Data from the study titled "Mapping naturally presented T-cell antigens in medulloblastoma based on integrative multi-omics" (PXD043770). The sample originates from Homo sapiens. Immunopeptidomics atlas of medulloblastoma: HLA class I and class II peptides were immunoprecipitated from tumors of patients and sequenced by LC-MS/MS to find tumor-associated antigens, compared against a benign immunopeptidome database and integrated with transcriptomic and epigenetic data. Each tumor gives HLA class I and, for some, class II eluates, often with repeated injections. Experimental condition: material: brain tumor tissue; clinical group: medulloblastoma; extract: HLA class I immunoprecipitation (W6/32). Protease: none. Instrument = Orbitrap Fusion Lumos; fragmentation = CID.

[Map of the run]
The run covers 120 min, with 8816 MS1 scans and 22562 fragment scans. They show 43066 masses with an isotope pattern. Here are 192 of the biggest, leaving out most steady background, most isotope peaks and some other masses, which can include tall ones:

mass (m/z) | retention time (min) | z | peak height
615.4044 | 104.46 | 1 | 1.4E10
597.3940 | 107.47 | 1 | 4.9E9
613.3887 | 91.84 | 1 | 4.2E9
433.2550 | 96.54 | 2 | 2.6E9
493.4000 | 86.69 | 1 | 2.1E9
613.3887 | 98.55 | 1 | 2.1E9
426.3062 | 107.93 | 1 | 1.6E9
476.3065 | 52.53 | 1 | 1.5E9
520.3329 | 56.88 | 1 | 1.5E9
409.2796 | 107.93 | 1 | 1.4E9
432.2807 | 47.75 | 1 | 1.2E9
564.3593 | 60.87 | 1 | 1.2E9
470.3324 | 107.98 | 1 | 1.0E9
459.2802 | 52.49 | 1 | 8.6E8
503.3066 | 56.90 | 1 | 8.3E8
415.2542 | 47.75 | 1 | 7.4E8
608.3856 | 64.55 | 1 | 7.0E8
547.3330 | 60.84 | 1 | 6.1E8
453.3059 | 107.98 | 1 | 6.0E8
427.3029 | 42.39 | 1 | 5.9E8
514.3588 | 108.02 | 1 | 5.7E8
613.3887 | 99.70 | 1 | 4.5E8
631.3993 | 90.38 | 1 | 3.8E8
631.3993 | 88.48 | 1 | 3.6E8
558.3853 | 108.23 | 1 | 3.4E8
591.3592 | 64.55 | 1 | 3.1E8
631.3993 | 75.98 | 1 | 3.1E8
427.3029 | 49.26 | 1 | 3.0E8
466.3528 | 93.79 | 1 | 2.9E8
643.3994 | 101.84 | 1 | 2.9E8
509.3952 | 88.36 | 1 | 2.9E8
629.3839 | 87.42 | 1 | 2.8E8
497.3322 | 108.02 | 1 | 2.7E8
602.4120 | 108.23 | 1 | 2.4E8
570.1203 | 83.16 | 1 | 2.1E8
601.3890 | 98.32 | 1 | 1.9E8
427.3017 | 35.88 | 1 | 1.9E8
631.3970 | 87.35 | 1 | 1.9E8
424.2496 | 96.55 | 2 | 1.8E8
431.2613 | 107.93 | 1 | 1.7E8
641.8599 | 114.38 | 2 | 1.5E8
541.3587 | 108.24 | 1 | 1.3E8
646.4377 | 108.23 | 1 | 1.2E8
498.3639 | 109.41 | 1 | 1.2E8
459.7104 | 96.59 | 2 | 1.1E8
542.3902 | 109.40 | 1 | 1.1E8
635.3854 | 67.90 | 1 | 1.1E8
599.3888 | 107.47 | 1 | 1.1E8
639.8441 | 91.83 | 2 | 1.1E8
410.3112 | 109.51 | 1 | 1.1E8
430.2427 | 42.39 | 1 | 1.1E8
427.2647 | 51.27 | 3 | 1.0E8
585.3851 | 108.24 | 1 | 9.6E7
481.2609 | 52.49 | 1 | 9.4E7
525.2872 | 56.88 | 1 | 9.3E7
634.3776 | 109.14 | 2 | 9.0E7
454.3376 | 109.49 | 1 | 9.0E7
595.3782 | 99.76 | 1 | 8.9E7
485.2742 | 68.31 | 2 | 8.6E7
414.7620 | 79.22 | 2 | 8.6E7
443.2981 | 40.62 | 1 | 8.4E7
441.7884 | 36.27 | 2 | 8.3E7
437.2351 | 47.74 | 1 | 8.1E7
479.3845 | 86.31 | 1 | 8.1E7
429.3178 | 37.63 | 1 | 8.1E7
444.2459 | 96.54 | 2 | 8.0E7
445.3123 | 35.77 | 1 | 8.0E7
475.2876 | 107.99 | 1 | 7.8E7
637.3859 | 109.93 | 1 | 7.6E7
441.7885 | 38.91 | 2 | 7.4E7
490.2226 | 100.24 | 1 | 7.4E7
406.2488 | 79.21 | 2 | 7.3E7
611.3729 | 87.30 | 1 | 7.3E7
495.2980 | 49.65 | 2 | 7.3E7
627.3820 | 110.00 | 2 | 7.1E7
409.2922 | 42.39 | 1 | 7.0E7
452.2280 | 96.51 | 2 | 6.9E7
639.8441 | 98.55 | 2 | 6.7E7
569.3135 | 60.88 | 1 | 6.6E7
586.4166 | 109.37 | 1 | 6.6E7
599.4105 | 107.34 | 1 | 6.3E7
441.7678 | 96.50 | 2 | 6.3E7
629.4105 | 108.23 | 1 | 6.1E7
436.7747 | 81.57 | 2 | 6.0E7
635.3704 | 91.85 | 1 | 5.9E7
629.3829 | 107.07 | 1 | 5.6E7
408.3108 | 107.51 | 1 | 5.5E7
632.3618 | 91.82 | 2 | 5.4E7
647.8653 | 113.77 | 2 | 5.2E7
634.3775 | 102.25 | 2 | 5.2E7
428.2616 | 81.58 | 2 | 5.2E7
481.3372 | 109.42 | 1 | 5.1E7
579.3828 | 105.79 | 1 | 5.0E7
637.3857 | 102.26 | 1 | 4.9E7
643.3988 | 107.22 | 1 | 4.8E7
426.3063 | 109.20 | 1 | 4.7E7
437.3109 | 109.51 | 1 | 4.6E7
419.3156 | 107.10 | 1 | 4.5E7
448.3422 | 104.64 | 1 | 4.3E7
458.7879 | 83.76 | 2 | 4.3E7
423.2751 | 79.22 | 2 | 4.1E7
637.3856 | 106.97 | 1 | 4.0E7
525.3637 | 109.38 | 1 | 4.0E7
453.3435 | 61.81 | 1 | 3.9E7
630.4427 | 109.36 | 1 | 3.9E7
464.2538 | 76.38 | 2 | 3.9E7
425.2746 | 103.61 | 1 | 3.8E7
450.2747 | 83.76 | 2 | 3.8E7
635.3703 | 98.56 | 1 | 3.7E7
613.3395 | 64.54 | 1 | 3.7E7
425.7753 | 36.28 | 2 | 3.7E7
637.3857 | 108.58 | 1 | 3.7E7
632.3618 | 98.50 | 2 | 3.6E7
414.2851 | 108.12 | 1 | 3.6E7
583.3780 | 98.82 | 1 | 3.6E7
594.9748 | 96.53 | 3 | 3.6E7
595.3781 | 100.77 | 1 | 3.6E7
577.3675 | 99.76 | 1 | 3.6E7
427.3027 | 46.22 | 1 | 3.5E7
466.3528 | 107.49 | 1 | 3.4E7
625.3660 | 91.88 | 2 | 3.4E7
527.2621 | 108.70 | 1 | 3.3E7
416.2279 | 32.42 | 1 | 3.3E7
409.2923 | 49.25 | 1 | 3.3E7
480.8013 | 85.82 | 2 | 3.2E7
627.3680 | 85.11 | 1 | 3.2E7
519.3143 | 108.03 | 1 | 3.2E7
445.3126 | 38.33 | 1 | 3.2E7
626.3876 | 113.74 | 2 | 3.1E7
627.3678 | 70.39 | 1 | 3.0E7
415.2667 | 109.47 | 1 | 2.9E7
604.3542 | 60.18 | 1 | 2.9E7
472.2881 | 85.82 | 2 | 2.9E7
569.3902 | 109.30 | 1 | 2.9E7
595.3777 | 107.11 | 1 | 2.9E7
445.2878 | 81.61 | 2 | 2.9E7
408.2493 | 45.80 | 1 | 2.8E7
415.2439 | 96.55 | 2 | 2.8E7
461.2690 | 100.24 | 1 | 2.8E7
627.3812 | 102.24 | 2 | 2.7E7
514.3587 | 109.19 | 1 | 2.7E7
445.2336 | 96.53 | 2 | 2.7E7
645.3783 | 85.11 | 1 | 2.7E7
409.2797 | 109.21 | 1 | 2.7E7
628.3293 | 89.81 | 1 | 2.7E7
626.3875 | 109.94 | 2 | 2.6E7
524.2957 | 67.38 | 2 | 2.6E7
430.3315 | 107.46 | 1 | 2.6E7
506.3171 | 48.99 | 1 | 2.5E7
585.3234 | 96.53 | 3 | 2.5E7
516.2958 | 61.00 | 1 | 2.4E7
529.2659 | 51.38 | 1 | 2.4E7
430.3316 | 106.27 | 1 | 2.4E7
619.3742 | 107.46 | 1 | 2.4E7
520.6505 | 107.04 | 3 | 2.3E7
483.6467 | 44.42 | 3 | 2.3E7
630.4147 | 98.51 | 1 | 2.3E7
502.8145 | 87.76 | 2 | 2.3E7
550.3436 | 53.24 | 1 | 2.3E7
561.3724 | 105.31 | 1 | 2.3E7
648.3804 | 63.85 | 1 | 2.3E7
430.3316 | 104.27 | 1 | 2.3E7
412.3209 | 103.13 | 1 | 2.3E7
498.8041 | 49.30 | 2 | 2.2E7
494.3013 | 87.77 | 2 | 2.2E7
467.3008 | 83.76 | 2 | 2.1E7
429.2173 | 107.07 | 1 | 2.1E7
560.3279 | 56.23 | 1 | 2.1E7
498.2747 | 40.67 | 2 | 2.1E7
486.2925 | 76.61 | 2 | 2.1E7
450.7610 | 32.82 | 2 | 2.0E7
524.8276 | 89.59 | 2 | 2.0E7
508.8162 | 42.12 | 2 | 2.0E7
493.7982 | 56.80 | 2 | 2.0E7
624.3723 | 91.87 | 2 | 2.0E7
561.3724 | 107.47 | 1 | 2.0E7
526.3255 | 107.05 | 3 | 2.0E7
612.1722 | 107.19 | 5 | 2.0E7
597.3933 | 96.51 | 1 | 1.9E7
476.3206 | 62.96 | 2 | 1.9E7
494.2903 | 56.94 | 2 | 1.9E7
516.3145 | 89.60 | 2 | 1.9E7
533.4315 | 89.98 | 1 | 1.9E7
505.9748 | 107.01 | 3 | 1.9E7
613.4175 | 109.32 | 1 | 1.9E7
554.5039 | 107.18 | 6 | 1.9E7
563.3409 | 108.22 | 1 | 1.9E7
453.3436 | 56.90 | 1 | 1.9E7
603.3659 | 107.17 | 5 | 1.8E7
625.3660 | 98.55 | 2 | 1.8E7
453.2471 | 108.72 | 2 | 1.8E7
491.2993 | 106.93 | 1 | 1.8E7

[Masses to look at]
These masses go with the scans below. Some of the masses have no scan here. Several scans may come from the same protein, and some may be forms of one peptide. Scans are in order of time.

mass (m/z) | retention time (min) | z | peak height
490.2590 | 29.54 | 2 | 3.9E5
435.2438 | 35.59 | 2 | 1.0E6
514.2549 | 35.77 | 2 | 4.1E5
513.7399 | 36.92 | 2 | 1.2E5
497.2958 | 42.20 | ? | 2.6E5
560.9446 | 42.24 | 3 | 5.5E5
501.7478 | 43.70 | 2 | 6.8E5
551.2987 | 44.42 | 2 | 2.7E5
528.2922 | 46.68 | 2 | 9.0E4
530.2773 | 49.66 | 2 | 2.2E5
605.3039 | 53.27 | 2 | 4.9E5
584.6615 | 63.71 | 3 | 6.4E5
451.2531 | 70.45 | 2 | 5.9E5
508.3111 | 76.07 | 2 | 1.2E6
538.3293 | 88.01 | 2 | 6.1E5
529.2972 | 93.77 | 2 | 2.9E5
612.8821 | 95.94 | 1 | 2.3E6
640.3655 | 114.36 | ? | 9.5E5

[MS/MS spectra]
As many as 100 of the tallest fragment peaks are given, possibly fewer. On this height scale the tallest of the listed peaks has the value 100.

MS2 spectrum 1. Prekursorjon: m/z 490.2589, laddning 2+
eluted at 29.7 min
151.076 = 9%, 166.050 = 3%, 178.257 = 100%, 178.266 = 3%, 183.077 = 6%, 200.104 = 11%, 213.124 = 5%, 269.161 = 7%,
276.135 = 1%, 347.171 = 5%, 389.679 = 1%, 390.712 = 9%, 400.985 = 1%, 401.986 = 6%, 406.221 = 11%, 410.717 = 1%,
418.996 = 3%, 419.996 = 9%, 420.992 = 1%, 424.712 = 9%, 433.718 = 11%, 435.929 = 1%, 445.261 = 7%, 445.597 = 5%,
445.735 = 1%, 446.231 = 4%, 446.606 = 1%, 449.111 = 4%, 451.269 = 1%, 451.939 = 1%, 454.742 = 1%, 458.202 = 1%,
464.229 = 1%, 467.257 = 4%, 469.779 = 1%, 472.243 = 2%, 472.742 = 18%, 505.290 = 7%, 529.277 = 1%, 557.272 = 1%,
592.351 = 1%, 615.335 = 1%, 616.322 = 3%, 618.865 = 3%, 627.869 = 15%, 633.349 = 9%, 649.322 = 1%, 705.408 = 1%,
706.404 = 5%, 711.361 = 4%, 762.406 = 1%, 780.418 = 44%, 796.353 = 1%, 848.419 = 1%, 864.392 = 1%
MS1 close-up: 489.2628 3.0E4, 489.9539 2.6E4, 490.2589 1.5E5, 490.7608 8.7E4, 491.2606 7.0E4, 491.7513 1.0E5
Candidate: AQFQVHHI, confident, 99%
Source protein: Laminin subunit gamma-3 (LAMC3, Q9Y6N6)
Identified fragments: y2 (269.161) | y3 (406.221) | y4 (505.290) | y5 (633.349) | y6 (780.418) | y6++ (390.712) | y7++ (454.742) | b2 (200.104) | b3 (347.171) | b6 (711.361) | b7 (848.419) | b7++ (424.712) | y5-NH3 (616.322) | y7-NH3++ (446.231) | b2-NH3 (183.077) | b4-NH3 (458.202) | b5-NH3 (557.272)

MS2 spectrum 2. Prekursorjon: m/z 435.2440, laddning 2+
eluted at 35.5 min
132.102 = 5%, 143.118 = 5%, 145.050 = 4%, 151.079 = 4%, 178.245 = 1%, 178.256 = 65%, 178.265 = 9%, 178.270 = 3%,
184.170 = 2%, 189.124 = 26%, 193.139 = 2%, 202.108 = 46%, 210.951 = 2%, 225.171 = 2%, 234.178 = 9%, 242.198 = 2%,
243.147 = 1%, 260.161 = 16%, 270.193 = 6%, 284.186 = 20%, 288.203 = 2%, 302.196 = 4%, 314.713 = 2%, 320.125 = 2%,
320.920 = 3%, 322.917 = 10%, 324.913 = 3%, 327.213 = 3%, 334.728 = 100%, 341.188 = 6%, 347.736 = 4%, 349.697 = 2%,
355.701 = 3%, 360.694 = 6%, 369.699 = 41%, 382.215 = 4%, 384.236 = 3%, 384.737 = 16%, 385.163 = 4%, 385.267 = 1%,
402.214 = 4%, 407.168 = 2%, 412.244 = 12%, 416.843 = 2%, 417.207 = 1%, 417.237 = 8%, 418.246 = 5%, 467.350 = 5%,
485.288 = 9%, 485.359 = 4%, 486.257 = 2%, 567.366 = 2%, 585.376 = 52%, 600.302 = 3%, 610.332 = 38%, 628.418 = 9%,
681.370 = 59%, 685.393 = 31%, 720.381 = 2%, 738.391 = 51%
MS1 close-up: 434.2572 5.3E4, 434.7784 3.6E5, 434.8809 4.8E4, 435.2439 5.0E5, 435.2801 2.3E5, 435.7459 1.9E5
Candidate: RLGGPEAGL, confident, 99%
Source protein: Ferritin light chain (FTL, P02792)
Identified fragments: y1 (132.102) | y2 (189.124) | y3 (260.161) | y5 (486.257) | y7 (600.302) | b2 (270.193) | b3 (327.213) | b4 (384.236) | b6 (610.332) | b7 (681.370) | b7++ (341.188) | b8 (738.391) | b8++ (369.699) | b8-H2O (720.381) | b8-H2O++ (360.694) | a2 (242.198)

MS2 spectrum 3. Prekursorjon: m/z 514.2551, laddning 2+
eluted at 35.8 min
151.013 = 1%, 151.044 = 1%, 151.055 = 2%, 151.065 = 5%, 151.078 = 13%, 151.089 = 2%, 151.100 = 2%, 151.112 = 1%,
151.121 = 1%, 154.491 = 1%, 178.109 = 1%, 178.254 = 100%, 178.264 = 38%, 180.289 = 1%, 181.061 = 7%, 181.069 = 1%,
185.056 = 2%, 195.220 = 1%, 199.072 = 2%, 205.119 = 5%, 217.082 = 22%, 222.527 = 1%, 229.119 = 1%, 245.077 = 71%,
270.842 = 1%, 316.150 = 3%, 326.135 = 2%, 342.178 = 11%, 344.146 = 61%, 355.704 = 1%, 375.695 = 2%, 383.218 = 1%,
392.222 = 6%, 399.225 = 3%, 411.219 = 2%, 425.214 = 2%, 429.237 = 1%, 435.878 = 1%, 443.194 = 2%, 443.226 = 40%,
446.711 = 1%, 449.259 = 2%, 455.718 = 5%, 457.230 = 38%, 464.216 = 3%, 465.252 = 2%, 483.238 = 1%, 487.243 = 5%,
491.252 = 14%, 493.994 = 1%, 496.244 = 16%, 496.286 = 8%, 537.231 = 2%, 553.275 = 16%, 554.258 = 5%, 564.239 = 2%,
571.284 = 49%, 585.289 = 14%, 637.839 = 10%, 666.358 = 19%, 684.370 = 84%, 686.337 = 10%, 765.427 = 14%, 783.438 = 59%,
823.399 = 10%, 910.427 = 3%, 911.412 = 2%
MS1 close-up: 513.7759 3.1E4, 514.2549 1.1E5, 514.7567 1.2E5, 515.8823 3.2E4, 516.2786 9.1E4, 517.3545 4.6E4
Candidate: DEVLQTHSV, confident, 99%
Source protein: Ribosome maturation protein SBDS (SBDS, Q9Y3A5)
Identified fragments: y2 (205.119) | y3 (342.178) | y4 (443.226) | y5 (571.284) | y6 (684.370) | y7 (783.438) | y7++ (392.222) | b2 (245.077) | b3 (344.146) | b4 (457.230) | b5 (585.289) | b6 (686.337) | b7 (823.399) | b8 (910.427) | b8++ (455.718) | y4-H2O (425.214) | y5-H2O (553.275) | y5-NH3 (554.258) | y6-H2O (666.358) | y7-H2O (765.427) | y7-H2O++ (383.218) | b3-H2O (326.135) | b8-H2O++ (446.711) | a2 (217.082) | a3 (316.150) | a4 (429.237) | EV internal (229.119)

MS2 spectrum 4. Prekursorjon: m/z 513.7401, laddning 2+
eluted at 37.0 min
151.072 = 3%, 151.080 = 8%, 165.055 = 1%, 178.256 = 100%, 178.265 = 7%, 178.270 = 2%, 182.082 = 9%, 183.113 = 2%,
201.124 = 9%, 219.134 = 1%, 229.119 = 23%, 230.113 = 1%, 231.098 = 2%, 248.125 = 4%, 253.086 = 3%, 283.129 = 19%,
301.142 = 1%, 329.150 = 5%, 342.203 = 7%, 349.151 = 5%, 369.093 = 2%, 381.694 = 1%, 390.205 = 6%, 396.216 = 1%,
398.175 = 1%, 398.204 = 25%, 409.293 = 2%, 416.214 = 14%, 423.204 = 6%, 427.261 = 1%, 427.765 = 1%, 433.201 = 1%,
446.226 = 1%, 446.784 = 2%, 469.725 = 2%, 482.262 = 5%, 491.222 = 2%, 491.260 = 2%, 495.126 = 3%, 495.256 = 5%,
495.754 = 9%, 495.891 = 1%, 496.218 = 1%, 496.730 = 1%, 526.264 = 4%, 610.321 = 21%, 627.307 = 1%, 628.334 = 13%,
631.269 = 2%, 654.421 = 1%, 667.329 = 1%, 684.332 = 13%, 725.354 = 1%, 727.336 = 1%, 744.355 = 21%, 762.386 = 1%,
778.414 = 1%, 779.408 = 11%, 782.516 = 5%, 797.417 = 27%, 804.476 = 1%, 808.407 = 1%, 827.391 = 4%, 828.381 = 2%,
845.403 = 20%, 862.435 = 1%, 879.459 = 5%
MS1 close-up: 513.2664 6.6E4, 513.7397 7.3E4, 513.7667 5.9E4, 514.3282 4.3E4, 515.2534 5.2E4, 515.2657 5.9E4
Candidate: TEASQNITY, confident, 98%
Source protein: Collagen alpha-1(I) chain (COL1A1, P02452)
Identified fragments: y1 (182.082) | y2 (283.129) | y3 (396.216) | y6 (725.354) | b2 (231.098) | b6 (631.269) | b7 (744.355) | b8 (845.403) | b8-H2O (827.391) | b8-NH3 (828.381)

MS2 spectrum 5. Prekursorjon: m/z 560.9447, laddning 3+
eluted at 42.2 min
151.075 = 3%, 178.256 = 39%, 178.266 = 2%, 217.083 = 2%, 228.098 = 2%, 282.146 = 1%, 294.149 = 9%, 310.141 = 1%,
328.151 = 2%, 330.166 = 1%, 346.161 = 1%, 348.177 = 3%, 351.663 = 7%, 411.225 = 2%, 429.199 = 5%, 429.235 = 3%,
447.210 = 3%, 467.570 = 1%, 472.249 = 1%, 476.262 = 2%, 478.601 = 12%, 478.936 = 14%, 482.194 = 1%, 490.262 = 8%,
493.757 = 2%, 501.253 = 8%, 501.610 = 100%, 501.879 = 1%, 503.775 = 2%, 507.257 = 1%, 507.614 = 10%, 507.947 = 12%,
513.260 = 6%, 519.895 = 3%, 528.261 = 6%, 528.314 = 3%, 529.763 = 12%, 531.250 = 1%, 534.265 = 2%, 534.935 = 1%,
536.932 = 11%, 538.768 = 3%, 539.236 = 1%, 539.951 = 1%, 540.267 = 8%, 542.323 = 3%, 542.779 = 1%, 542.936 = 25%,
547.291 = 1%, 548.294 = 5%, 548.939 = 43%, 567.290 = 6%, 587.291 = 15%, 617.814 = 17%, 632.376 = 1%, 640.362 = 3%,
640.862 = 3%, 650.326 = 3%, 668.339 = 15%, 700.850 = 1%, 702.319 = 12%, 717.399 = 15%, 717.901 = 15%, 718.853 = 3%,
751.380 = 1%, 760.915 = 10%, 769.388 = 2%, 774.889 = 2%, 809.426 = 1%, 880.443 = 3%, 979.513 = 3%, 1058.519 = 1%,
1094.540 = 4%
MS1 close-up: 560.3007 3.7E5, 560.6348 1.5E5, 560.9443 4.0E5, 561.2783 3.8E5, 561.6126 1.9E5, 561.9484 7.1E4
Candidate: [+42.0106]-TTTTTFKGVDPNSRN, confident, 99%
Source protein: Jupiter microtubule associated homolog 1 (JPT1, Q9UK76)
Identified fragments: y5 (587.291) | y5++ (294.149) | y6 (702.319) | y6++ (351.663) | y9++ (493.757) | y10++ (567.290) | y11++ (617.814) | y12++ (668.339) | y14++ (769.388) | y14+++ (513.260) | b3 (346.161) | b4 (447.210) | b8 (880.443) | b9 (979.513) | b9++ (490.262) | b10 (1094.540) | b14++ (774.889) | b3-H2O (328.151) | b4-H2O (429.199) | b10-H2O++ (538.768)

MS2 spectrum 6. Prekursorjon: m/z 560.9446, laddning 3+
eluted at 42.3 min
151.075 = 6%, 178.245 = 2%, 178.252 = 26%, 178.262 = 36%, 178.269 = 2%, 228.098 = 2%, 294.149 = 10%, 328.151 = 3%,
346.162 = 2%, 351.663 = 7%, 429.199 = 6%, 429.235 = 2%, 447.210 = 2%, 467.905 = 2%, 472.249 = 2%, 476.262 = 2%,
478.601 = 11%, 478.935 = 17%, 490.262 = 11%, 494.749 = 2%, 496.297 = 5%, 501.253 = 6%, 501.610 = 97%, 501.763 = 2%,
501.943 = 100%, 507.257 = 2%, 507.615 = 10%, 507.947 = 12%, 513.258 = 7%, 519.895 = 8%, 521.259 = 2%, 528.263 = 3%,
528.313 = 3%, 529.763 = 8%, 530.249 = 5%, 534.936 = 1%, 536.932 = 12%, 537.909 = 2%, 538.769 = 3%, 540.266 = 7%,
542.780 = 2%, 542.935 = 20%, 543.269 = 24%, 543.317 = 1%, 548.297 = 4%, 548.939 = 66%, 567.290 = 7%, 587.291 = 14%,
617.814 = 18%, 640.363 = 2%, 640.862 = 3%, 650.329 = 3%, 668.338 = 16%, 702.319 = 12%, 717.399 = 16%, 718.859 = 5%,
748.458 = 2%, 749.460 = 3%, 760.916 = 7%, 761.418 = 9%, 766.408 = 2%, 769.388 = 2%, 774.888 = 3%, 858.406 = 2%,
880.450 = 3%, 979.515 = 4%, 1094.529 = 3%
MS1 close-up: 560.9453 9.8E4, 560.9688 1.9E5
Same precursor as scan 5 and at about the same time. Recurring here: that scan's y5++, y6, y6++, y10++, y11++, y12++, y14++ and y14+++.
Candidate: [+42.0106]-TTTTTFKGVDPNSRN, confident, 99%
Source protein: Jupiter microtubule associated homolog 1 (JPT1, Q9UK76)
Identified fragments: y5 (587.291) | y5++ (294.149) | y6 (702.319) | y6++ (351.663) | y8 (858.406) | y10++ (567.290) | y11++ (617.814) | y12++ (668.338) | y13++ (718.859) | y14++ (769.388) | y14+++ (513.258) | b3 (346.162) | b4 (447.210) | b8 (880.450) | b9 (979.515) | b9++ (490.262) | b10 (1094.529) | b14++ (774.888) | b3-H2O (328.151) | b4-H2O (429.199) | b5-H2O (530.249) | b10-H2O++ (538.769)

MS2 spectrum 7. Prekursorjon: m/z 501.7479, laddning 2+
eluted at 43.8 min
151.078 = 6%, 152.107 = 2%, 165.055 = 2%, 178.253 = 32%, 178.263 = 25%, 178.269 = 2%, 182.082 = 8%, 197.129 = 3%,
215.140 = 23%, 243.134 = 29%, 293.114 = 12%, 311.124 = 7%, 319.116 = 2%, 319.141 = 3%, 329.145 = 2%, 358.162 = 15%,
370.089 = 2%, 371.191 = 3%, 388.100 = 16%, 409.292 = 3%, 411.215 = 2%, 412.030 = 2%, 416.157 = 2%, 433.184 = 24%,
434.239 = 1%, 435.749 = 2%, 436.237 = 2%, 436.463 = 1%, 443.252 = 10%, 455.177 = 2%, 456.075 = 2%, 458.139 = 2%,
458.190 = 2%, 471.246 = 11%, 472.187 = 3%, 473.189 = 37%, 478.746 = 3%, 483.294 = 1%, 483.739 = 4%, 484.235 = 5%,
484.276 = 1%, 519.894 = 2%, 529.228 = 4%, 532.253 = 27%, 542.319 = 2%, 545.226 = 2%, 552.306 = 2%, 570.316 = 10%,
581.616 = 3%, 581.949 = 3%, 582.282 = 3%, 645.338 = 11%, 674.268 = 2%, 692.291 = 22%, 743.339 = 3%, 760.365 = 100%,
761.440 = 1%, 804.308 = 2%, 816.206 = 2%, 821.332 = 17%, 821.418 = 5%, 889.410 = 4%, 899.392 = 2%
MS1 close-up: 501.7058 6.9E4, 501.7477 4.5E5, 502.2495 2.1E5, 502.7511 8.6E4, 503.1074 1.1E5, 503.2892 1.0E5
Candidate: LEDLVNHY, confident, 99%
Source protein: Src-like-adapter (SLA, Q13239)
Identified fragments: y1 (182.082) | y2 (319.141) | y3 (433.184) | y4 (532.253) | y5 (645.338) | y6 (760.365) | y7 (889.410) | b2 (243.134) | b3 (358.162) | b4 (471.246) | b5 (570.316) | b7 (821.418) | b7++ (411.215) | y3-NH3 (416.157) | y6-NH3 (743.339) | b5-H2O (552.306) | a2 (215.140) | a4 (443.252) | a5 (542.319)
Probable co-eluting peptide: NDVEAYEY [z=2] - y2 (311.124) | b3 (329.145) | b4 (458.190) | b5 (529.228) | y4 (545.226) | y5 (674.268) | b6 (692.291) | b7 (821.332)

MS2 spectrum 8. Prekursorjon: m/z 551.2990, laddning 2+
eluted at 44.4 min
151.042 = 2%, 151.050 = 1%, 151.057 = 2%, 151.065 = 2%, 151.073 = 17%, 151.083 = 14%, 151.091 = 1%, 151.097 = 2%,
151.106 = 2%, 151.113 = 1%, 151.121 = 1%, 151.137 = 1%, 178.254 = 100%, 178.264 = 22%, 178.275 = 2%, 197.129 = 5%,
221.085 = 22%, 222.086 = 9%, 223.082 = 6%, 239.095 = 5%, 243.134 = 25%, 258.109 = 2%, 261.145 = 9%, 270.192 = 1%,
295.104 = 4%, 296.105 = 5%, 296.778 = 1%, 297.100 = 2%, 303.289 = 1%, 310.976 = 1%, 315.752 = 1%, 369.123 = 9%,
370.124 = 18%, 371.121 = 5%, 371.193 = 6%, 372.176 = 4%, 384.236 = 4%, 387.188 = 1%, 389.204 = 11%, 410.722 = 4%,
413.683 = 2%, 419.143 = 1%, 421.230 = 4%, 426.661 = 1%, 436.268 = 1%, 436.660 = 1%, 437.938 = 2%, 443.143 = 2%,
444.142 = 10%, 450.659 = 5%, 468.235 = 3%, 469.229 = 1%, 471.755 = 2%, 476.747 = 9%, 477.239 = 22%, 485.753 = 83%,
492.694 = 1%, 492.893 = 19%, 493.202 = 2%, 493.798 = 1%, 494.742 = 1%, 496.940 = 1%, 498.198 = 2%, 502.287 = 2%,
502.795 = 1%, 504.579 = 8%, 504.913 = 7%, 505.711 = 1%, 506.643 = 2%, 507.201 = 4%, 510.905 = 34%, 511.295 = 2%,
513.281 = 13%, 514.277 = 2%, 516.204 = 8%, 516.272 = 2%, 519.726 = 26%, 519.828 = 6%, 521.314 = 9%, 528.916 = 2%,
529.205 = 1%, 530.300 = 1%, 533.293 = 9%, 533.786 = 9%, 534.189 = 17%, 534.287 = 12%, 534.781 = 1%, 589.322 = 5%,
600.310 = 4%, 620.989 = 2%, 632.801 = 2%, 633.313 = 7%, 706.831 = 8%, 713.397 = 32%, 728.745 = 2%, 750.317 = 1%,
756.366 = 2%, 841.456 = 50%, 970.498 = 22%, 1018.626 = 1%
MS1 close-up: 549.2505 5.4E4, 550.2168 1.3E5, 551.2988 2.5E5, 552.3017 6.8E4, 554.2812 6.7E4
Candidate: RINESLQEL, confident, 99%
Source protein: Transcription cofactor HES-6 (HES6, Q96HZ4)
Identified fragments: y2 (261.145) | y3 (389.204) | y4 (502.287) | y5 (589.322) | b2 (270.192) | b3 (384.236) | b4 (513.281) | b5 (600.310) | b6 (713.397) | b7 (841.456) | b7++ (421.230) | b8 (970.498) | b8++ (485.753) | y2-H2O (243.134) | y3-H2O (371.193) | y3-NH3 (372.176) | b8-H2O++ (476.747) | b8-NH3++ (477.239)

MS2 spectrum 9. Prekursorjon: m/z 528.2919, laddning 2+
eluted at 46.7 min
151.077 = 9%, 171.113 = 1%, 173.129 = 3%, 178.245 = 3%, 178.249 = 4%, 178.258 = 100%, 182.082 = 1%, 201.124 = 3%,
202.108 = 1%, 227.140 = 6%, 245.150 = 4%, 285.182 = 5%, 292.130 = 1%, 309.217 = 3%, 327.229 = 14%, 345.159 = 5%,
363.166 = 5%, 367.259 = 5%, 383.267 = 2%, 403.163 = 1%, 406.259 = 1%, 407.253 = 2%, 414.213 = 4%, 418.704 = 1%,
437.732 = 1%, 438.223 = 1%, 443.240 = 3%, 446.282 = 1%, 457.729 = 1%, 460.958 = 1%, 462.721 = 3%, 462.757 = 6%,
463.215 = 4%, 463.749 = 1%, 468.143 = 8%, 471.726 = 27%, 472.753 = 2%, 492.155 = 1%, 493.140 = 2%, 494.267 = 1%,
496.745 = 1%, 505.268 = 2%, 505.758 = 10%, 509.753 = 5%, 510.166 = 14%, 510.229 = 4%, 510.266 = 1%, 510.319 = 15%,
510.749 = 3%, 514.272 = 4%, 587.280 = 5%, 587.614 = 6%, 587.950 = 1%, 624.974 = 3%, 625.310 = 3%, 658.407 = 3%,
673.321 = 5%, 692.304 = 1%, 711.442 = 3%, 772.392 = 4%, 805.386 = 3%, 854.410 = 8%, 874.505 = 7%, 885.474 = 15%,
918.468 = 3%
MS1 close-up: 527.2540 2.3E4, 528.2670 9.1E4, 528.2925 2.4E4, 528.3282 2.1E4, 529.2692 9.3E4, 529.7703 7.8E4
Candidate: AVLVKAEYY, probable, 90%
Source protein: Aldehyde dehydrogenase family 3 member A2 (ALDH3A2, P51648)
Identified fragments: y1 (182.082) | y5 (673.321) | y6 (772.392) | y7 (885.474) | y7++ (443.240) | b2 (171.113) | b4 (383.267) | b7 (711.442) | b8 (874.505)

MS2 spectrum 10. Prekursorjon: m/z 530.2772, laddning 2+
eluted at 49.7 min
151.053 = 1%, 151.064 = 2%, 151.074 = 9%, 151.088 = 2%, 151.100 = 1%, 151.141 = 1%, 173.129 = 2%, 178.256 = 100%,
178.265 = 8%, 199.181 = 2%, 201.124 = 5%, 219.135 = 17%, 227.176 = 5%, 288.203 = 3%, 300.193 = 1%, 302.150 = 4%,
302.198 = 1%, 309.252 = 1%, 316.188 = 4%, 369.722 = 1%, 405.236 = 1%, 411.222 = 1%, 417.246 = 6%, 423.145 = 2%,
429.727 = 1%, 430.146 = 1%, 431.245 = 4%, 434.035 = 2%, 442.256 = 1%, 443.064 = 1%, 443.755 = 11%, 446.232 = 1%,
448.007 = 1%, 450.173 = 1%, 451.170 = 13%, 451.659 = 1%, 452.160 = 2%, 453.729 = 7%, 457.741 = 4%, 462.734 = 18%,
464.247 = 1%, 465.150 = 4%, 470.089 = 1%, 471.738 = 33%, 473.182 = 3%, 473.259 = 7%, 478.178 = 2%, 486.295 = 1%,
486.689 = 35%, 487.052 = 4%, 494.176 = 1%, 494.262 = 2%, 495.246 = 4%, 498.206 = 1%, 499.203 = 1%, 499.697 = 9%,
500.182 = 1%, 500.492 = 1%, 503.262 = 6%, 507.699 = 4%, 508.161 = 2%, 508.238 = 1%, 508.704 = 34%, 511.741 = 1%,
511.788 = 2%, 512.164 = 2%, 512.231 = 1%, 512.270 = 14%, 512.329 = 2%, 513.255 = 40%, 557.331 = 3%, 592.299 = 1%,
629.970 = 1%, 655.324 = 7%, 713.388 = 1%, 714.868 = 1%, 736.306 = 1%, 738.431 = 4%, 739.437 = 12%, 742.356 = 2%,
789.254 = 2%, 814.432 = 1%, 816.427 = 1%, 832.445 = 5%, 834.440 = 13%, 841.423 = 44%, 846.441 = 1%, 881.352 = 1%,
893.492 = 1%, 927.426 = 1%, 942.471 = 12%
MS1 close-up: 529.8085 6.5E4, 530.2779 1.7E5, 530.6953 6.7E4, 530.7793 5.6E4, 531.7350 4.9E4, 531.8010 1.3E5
Candidate: SRFTYSVTV, confident, 99%
Source protein: Collagen alpha-1(I) chain (COL1A1, P02452)
Identified fragments: y2 (219.135) | y4 (405.236) | b5 (655.324) | b6 (742.356) | b7 (841.423) | b8 (942.471) | b8++ (471.738) | y2-H2O (201.124) | y3-H2O (300.193) | b8-H2O++ (462.734)

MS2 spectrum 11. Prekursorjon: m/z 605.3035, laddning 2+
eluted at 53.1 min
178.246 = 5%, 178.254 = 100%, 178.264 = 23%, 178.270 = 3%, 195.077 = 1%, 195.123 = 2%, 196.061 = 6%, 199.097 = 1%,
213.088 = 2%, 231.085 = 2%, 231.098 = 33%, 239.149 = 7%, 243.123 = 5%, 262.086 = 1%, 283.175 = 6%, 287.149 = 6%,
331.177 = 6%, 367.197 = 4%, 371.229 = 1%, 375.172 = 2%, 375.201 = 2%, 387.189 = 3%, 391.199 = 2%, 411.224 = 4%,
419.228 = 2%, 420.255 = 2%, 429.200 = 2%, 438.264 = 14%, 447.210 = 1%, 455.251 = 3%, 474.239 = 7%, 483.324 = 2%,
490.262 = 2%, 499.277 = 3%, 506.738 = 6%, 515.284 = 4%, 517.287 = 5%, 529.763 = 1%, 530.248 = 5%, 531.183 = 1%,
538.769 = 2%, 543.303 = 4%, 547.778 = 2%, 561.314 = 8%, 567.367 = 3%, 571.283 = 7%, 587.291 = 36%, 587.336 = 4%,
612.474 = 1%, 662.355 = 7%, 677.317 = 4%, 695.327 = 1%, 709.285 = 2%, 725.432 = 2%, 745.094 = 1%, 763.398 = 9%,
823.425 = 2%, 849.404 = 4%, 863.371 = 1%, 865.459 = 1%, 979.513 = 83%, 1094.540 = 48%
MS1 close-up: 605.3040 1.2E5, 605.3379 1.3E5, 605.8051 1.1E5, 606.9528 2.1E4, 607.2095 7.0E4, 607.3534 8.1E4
Compared with scan 6, this peptide measures about 471.22 Da lighter. Recurring here: that scan's b4, b9, b9++ and b10. Moved by the same mass: scan 6's y6 to 231.098 (y2 here), y8 to 387.189 (y4 here).
Candidate: [+42.0106]-TTTTTFKGVDP, confident, 99%
Source protein: Jupiter microtubule associated homolog 1 (JPT1, Q9UK76)
Identified fragments: y2 (231.098) | y4 (387.189) | y5 (515.284) | y6 (662.355) | y7 (763.398) | b4 (447.210) | b6 (695.327) | b7 (823.425) | b9 (979.513) | b9++ (490.262) | b10 (1094.540) | b10++ (547.778) | y2-H2O (213.088) | b4-H2O (429.200) | b5-H2O (530.248) | b6-H2O (677.317) | b10-H2O++ (538.769)

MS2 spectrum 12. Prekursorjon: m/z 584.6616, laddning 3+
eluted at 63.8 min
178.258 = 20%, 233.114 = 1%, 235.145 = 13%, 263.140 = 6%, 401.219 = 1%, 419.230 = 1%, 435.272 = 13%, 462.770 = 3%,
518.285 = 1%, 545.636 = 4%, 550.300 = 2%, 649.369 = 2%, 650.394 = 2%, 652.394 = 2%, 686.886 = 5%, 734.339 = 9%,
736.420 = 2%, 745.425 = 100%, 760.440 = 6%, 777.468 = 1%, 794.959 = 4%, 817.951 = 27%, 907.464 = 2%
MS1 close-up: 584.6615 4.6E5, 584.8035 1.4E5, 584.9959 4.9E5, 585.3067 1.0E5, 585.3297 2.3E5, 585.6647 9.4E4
Candidate: YVGEIIGKRGIIGYDV, probable, 90%
Source protein: ATP synthase F(0) complex subunit g, mitochondrial (ATP5MG, O75964)
Identified fragments: y2 (233.114) | y12++ (652.394) | y14++ (745.425) | y15++ (794.959) | b2 (263.140) | b12++ (650.394) | b14++ (760.440) | b15++ (817.951) | y14-H2O++ (736.420) | a2 (235.145)
Probable co-eluting peptide: DEFKVDIRF [z=2] - y3 (435.272) | y4 (550.300) | y5 (649.369) | b6 (734.339) | y6 (777.468)

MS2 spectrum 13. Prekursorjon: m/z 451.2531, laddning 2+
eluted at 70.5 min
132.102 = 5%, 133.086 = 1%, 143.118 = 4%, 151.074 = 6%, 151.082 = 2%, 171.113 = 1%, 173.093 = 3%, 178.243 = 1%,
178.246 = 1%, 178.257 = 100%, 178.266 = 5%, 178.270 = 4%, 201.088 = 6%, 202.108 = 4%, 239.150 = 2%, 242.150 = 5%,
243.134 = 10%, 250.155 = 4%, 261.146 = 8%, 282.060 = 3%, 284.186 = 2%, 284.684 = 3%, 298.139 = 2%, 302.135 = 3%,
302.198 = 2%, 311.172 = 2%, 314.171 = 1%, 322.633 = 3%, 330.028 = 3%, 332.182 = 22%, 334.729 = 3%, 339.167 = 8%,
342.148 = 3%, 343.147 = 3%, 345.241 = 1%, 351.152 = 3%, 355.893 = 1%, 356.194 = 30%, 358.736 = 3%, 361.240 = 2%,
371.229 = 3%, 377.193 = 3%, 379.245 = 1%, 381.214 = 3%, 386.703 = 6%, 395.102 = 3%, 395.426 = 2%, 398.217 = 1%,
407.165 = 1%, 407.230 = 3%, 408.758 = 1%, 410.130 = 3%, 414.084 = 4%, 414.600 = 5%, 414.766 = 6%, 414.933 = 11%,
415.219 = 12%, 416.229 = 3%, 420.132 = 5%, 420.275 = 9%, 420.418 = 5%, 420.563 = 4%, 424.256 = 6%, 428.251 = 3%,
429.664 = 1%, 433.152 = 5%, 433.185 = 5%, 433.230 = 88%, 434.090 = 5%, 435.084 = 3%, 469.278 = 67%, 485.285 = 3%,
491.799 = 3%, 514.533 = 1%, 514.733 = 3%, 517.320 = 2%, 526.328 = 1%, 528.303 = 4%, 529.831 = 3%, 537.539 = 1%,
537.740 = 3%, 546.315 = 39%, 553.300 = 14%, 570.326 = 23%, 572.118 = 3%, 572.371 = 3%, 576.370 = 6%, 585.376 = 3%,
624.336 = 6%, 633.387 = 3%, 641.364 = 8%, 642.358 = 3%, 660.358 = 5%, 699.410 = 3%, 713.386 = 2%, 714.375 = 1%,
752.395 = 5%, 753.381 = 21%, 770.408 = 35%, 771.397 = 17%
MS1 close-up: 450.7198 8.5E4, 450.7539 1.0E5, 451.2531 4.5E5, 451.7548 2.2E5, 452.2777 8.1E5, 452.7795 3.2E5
Candidate: GLANLTAEL, confident, 99%
Source protein: Rabankyrin-5 (ANKFY1, Q9P2R3)
Identified fragments: y1 (132.102) | y2 (261.146) | y3 (332.182) | y4 (433.230) | y5 (546.315) | y6 (660.358) | b2 (171.113) | b3 (242.150) | b4 (356.194) | b5 (469.278) | b6 (570.326) | b7 (641.364) | b8 (770.408) | y2-H2O (243.134) | y3-H2O (314.171) | y4-H2O (415.219) | y5-H2O (528.303) | y7-H2O (713.386) | y7-NH3 (714.375) | b4-NH3 (339.167) | b6-NH3 (553.300) | b7-NH3 (624.336) | b8-H2O (752.395) | b8-NH3 (753.381) | a2 (143.118) | TA internal (173.093) | AE internal (201.088) | TAE internal (302.135)

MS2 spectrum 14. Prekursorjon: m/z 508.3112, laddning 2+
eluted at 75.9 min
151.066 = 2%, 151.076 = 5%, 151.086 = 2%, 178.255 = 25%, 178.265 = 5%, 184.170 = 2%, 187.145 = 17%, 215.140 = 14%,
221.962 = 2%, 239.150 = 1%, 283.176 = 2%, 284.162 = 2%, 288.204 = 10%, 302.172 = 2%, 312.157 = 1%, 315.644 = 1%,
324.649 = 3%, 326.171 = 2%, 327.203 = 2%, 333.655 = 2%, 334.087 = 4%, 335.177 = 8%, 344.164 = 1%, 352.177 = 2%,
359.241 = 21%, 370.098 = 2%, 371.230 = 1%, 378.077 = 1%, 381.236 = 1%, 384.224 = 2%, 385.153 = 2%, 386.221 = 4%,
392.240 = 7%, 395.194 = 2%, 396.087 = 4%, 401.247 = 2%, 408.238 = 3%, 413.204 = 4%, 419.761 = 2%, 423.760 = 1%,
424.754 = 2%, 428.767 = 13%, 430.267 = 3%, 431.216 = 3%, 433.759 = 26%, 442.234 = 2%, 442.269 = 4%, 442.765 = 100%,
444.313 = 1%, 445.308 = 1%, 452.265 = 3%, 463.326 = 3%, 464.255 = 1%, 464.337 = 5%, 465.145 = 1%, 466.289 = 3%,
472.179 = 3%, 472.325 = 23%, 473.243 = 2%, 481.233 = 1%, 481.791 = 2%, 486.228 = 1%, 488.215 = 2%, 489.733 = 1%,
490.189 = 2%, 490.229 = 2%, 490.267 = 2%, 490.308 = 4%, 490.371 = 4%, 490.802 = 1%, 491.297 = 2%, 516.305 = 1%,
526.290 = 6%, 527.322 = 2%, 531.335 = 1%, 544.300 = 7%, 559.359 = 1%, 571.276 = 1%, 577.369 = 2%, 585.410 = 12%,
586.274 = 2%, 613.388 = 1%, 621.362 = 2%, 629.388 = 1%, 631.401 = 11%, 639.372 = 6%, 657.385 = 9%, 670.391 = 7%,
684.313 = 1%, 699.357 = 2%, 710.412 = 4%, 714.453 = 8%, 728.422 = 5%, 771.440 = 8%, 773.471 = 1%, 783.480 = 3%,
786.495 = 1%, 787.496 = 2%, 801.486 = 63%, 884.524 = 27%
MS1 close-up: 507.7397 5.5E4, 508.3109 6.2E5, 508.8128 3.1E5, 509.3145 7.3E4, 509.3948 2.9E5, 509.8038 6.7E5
Candidate: TLSELLARL, confident, 99%
Source protein: Laminin subunit gamma-3 (LAMC3, Q9Y6N6)
Identified fragments: y2 (288.204) | y3 (359.241) | y4 (472.325) | y5 (585.410) | y6 (714.453) | y7 (801.486) | y7++ (401.247) | b2 (215.140) | b3 (302.172) | b4 (431.216) | b5 (544.300) | b6 (657.385) | b7 (728.422) | b8 (884.524) | b8++ (442.765) | y7-H2O (783.480) | y7-H2O++ (392.240) | b3-H2O (284.162) | b4-H2O (413.204) | b5-H2O (526.290) | b6-H2O (639.372) | b7-H2O (710.412) | b8-H2O++ (433.759) | a2 (187.145) | a5 (516.305) | a6 (629.388)

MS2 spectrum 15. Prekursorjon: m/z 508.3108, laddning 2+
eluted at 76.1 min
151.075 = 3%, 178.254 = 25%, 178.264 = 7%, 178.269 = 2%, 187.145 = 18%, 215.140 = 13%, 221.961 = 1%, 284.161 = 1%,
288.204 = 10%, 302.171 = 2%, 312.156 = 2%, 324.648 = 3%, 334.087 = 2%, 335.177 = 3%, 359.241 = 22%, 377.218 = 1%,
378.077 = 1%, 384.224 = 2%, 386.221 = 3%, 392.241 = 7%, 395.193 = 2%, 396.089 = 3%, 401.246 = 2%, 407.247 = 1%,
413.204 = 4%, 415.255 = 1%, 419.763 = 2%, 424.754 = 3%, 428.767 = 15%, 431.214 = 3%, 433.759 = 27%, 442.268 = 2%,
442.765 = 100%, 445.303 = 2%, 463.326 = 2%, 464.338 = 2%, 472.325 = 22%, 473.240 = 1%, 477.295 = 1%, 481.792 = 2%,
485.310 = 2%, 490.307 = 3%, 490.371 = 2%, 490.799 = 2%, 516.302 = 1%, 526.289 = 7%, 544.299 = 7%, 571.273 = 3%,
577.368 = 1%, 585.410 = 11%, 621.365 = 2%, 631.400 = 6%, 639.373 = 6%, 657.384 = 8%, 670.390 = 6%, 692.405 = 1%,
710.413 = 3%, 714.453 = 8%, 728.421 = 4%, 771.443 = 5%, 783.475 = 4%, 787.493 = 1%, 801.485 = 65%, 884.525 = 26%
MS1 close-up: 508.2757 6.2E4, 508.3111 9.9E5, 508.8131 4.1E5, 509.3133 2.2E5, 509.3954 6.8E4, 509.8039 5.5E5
Same precursor as scan 14 and at about the same time. Recurring here: that scan's b8++, y2, y3, y4, y5, y6, y7 and y7++.
Candidate: TLSELLARL, confident, 99%
Source protein: Laminin subunit gamma-3 (LAMC3, Q9Y6N6)
Identified fragments: y2 (288.204) | y3 (359.241) | y4 (472.325) | y5 (585.410) | y6 (714.453) | y7 (801.485) | y7++ (401.246) | b2 (215.140) | b3 (302.171) | b4 (431.214) | b5 (544.299) | b6 (657.384) | b7 (728.421) | b8 (884.525) | b8++ (442.765) | y7-H2O (783.475) | y7-H2O++ (392.241) | b3-H2O (284.161) | b4-H2O (413.204) | b5-H2O (526.289) | b6-H2O (639.373) | b7-H2O (710.413) | b8-H2O++ (433.759) | a2 (187.145) | a5 (516.302)

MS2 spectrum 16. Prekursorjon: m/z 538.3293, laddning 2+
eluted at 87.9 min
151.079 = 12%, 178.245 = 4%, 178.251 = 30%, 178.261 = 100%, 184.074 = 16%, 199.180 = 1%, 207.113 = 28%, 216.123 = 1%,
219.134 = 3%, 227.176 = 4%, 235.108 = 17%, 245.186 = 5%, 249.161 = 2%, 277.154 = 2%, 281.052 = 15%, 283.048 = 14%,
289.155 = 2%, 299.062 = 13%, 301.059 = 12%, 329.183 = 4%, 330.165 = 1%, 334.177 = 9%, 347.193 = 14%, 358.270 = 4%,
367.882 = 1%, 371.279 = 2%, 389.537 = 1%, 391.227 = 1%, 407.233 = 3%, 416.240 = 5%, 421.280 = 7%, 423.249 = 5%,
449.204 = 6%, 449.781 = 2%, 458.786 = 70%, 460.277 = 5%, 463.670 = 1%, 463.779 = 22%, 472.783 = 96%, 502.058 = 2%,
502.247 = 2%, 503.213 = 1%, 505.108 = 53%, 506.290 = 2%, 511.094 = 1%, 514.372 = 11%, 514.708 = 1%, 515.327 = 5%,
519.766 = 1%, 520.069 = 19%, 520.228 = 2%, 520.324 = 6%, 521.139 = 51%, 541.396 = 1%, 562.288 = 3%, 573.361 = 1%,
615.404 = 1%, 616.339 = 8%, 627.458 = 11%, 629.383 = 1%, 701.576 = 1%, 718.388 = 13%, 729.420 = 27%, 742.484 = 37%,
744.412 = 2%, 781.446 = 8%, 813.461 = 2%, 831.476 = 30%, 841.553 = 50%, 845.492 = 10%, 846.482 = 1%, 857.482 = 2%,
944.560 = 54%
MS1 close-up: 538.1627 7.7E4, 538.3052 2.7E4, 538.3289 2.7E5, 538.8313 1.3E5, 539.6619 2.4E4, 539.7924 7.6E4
Candidate: SFVDLRLLL, confident, 99%
Source protein: Collagen alpha-1(I) chain (COL1A1, P02452)
Identified fragments: y2 (245.186) | y3 (358.270) | y4 (514.372) | y5 (627.458) | y6 (742.484) | y7 (841.553) | y7++ (421.280) | b2 (235.108) | b3 (334.177) | b4 (449.204) | b5 (562.288) | b6 (718.388) | b7 (831.476) | b7++ (416.240) | b8 (944.560) | b8++ (472.783) | y2-H2O (227.176) | b7-H2O (813.461) | b7-H2O++ (407.233) | b8-H2O++ (463.779) | a2 (207.113)

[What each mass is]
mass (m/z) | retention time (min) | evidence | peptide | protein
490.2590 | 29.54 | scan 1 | AQFQVHHI | LAMC3
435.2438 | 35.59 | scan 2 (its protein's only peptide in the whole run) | RLGGPEAGL | FTL (rests on one peptide)
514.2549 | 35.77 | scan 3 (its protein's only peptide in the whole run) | DEVLQTHSV | SBDS (rests on one peptide)
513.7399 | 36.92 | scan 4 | TEASQNITY | COL1A1
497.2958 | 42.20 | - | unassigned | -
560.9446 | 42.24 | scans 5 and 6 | [+42.0106]-TTTTTFKGVDPNSRN | JPT1
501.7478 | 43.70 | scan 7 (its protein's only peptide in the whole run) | LEDLVNHY | SLA (rests on one peptide)
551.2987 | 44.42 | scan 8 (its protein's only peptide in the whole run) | RINESLQEL | HES6 (rests on one peptide)
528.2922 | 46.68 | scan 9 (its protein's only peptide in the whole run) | AVLVKAEYY | ALDH3A2 (rests on one peptide)
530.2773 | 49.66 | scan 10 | SRFTYSVTV | COL1A1
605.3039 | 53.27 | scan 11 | [+42.0106]-TTTTTFKGVDP | JPT1
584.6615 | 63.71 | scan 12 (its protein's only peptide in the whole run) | YVGEIIGKRGIIGYDV | ATP5MG (rests on one peptide)
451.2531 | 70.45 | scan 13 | GLANLTAEL | ANKFY1
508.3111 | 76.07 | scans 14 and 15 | TLSELLARL | LAMC3
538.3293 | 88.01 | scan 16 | SFVDLRLLL | COL1A1
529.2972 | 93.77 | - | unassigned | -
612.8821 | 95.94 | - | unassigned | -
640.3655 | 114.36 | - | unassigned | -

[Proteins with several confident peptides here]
- Scans 1, 14 and 15: 2 peptides of Laminin subunit gamma-3 (LAMC3, Q9Y6N6). These scans cover residues 493-500 and 1484-1492 of its 1575 residues.
- Scans 4, 10 and 16: 3 peptides of Collagen alpha-1(I) chain (COL1A1, P02452). These scans cover residues 3-11, 1360-1368 and 1404-1412 of its 1464 residues.
- Scans 5, 6 and 11: 2 peptides of Jupiter microtubule associated homolog 1 (JPT1, Q9UK76). These scans cover residues 2-16 of its 154 residues.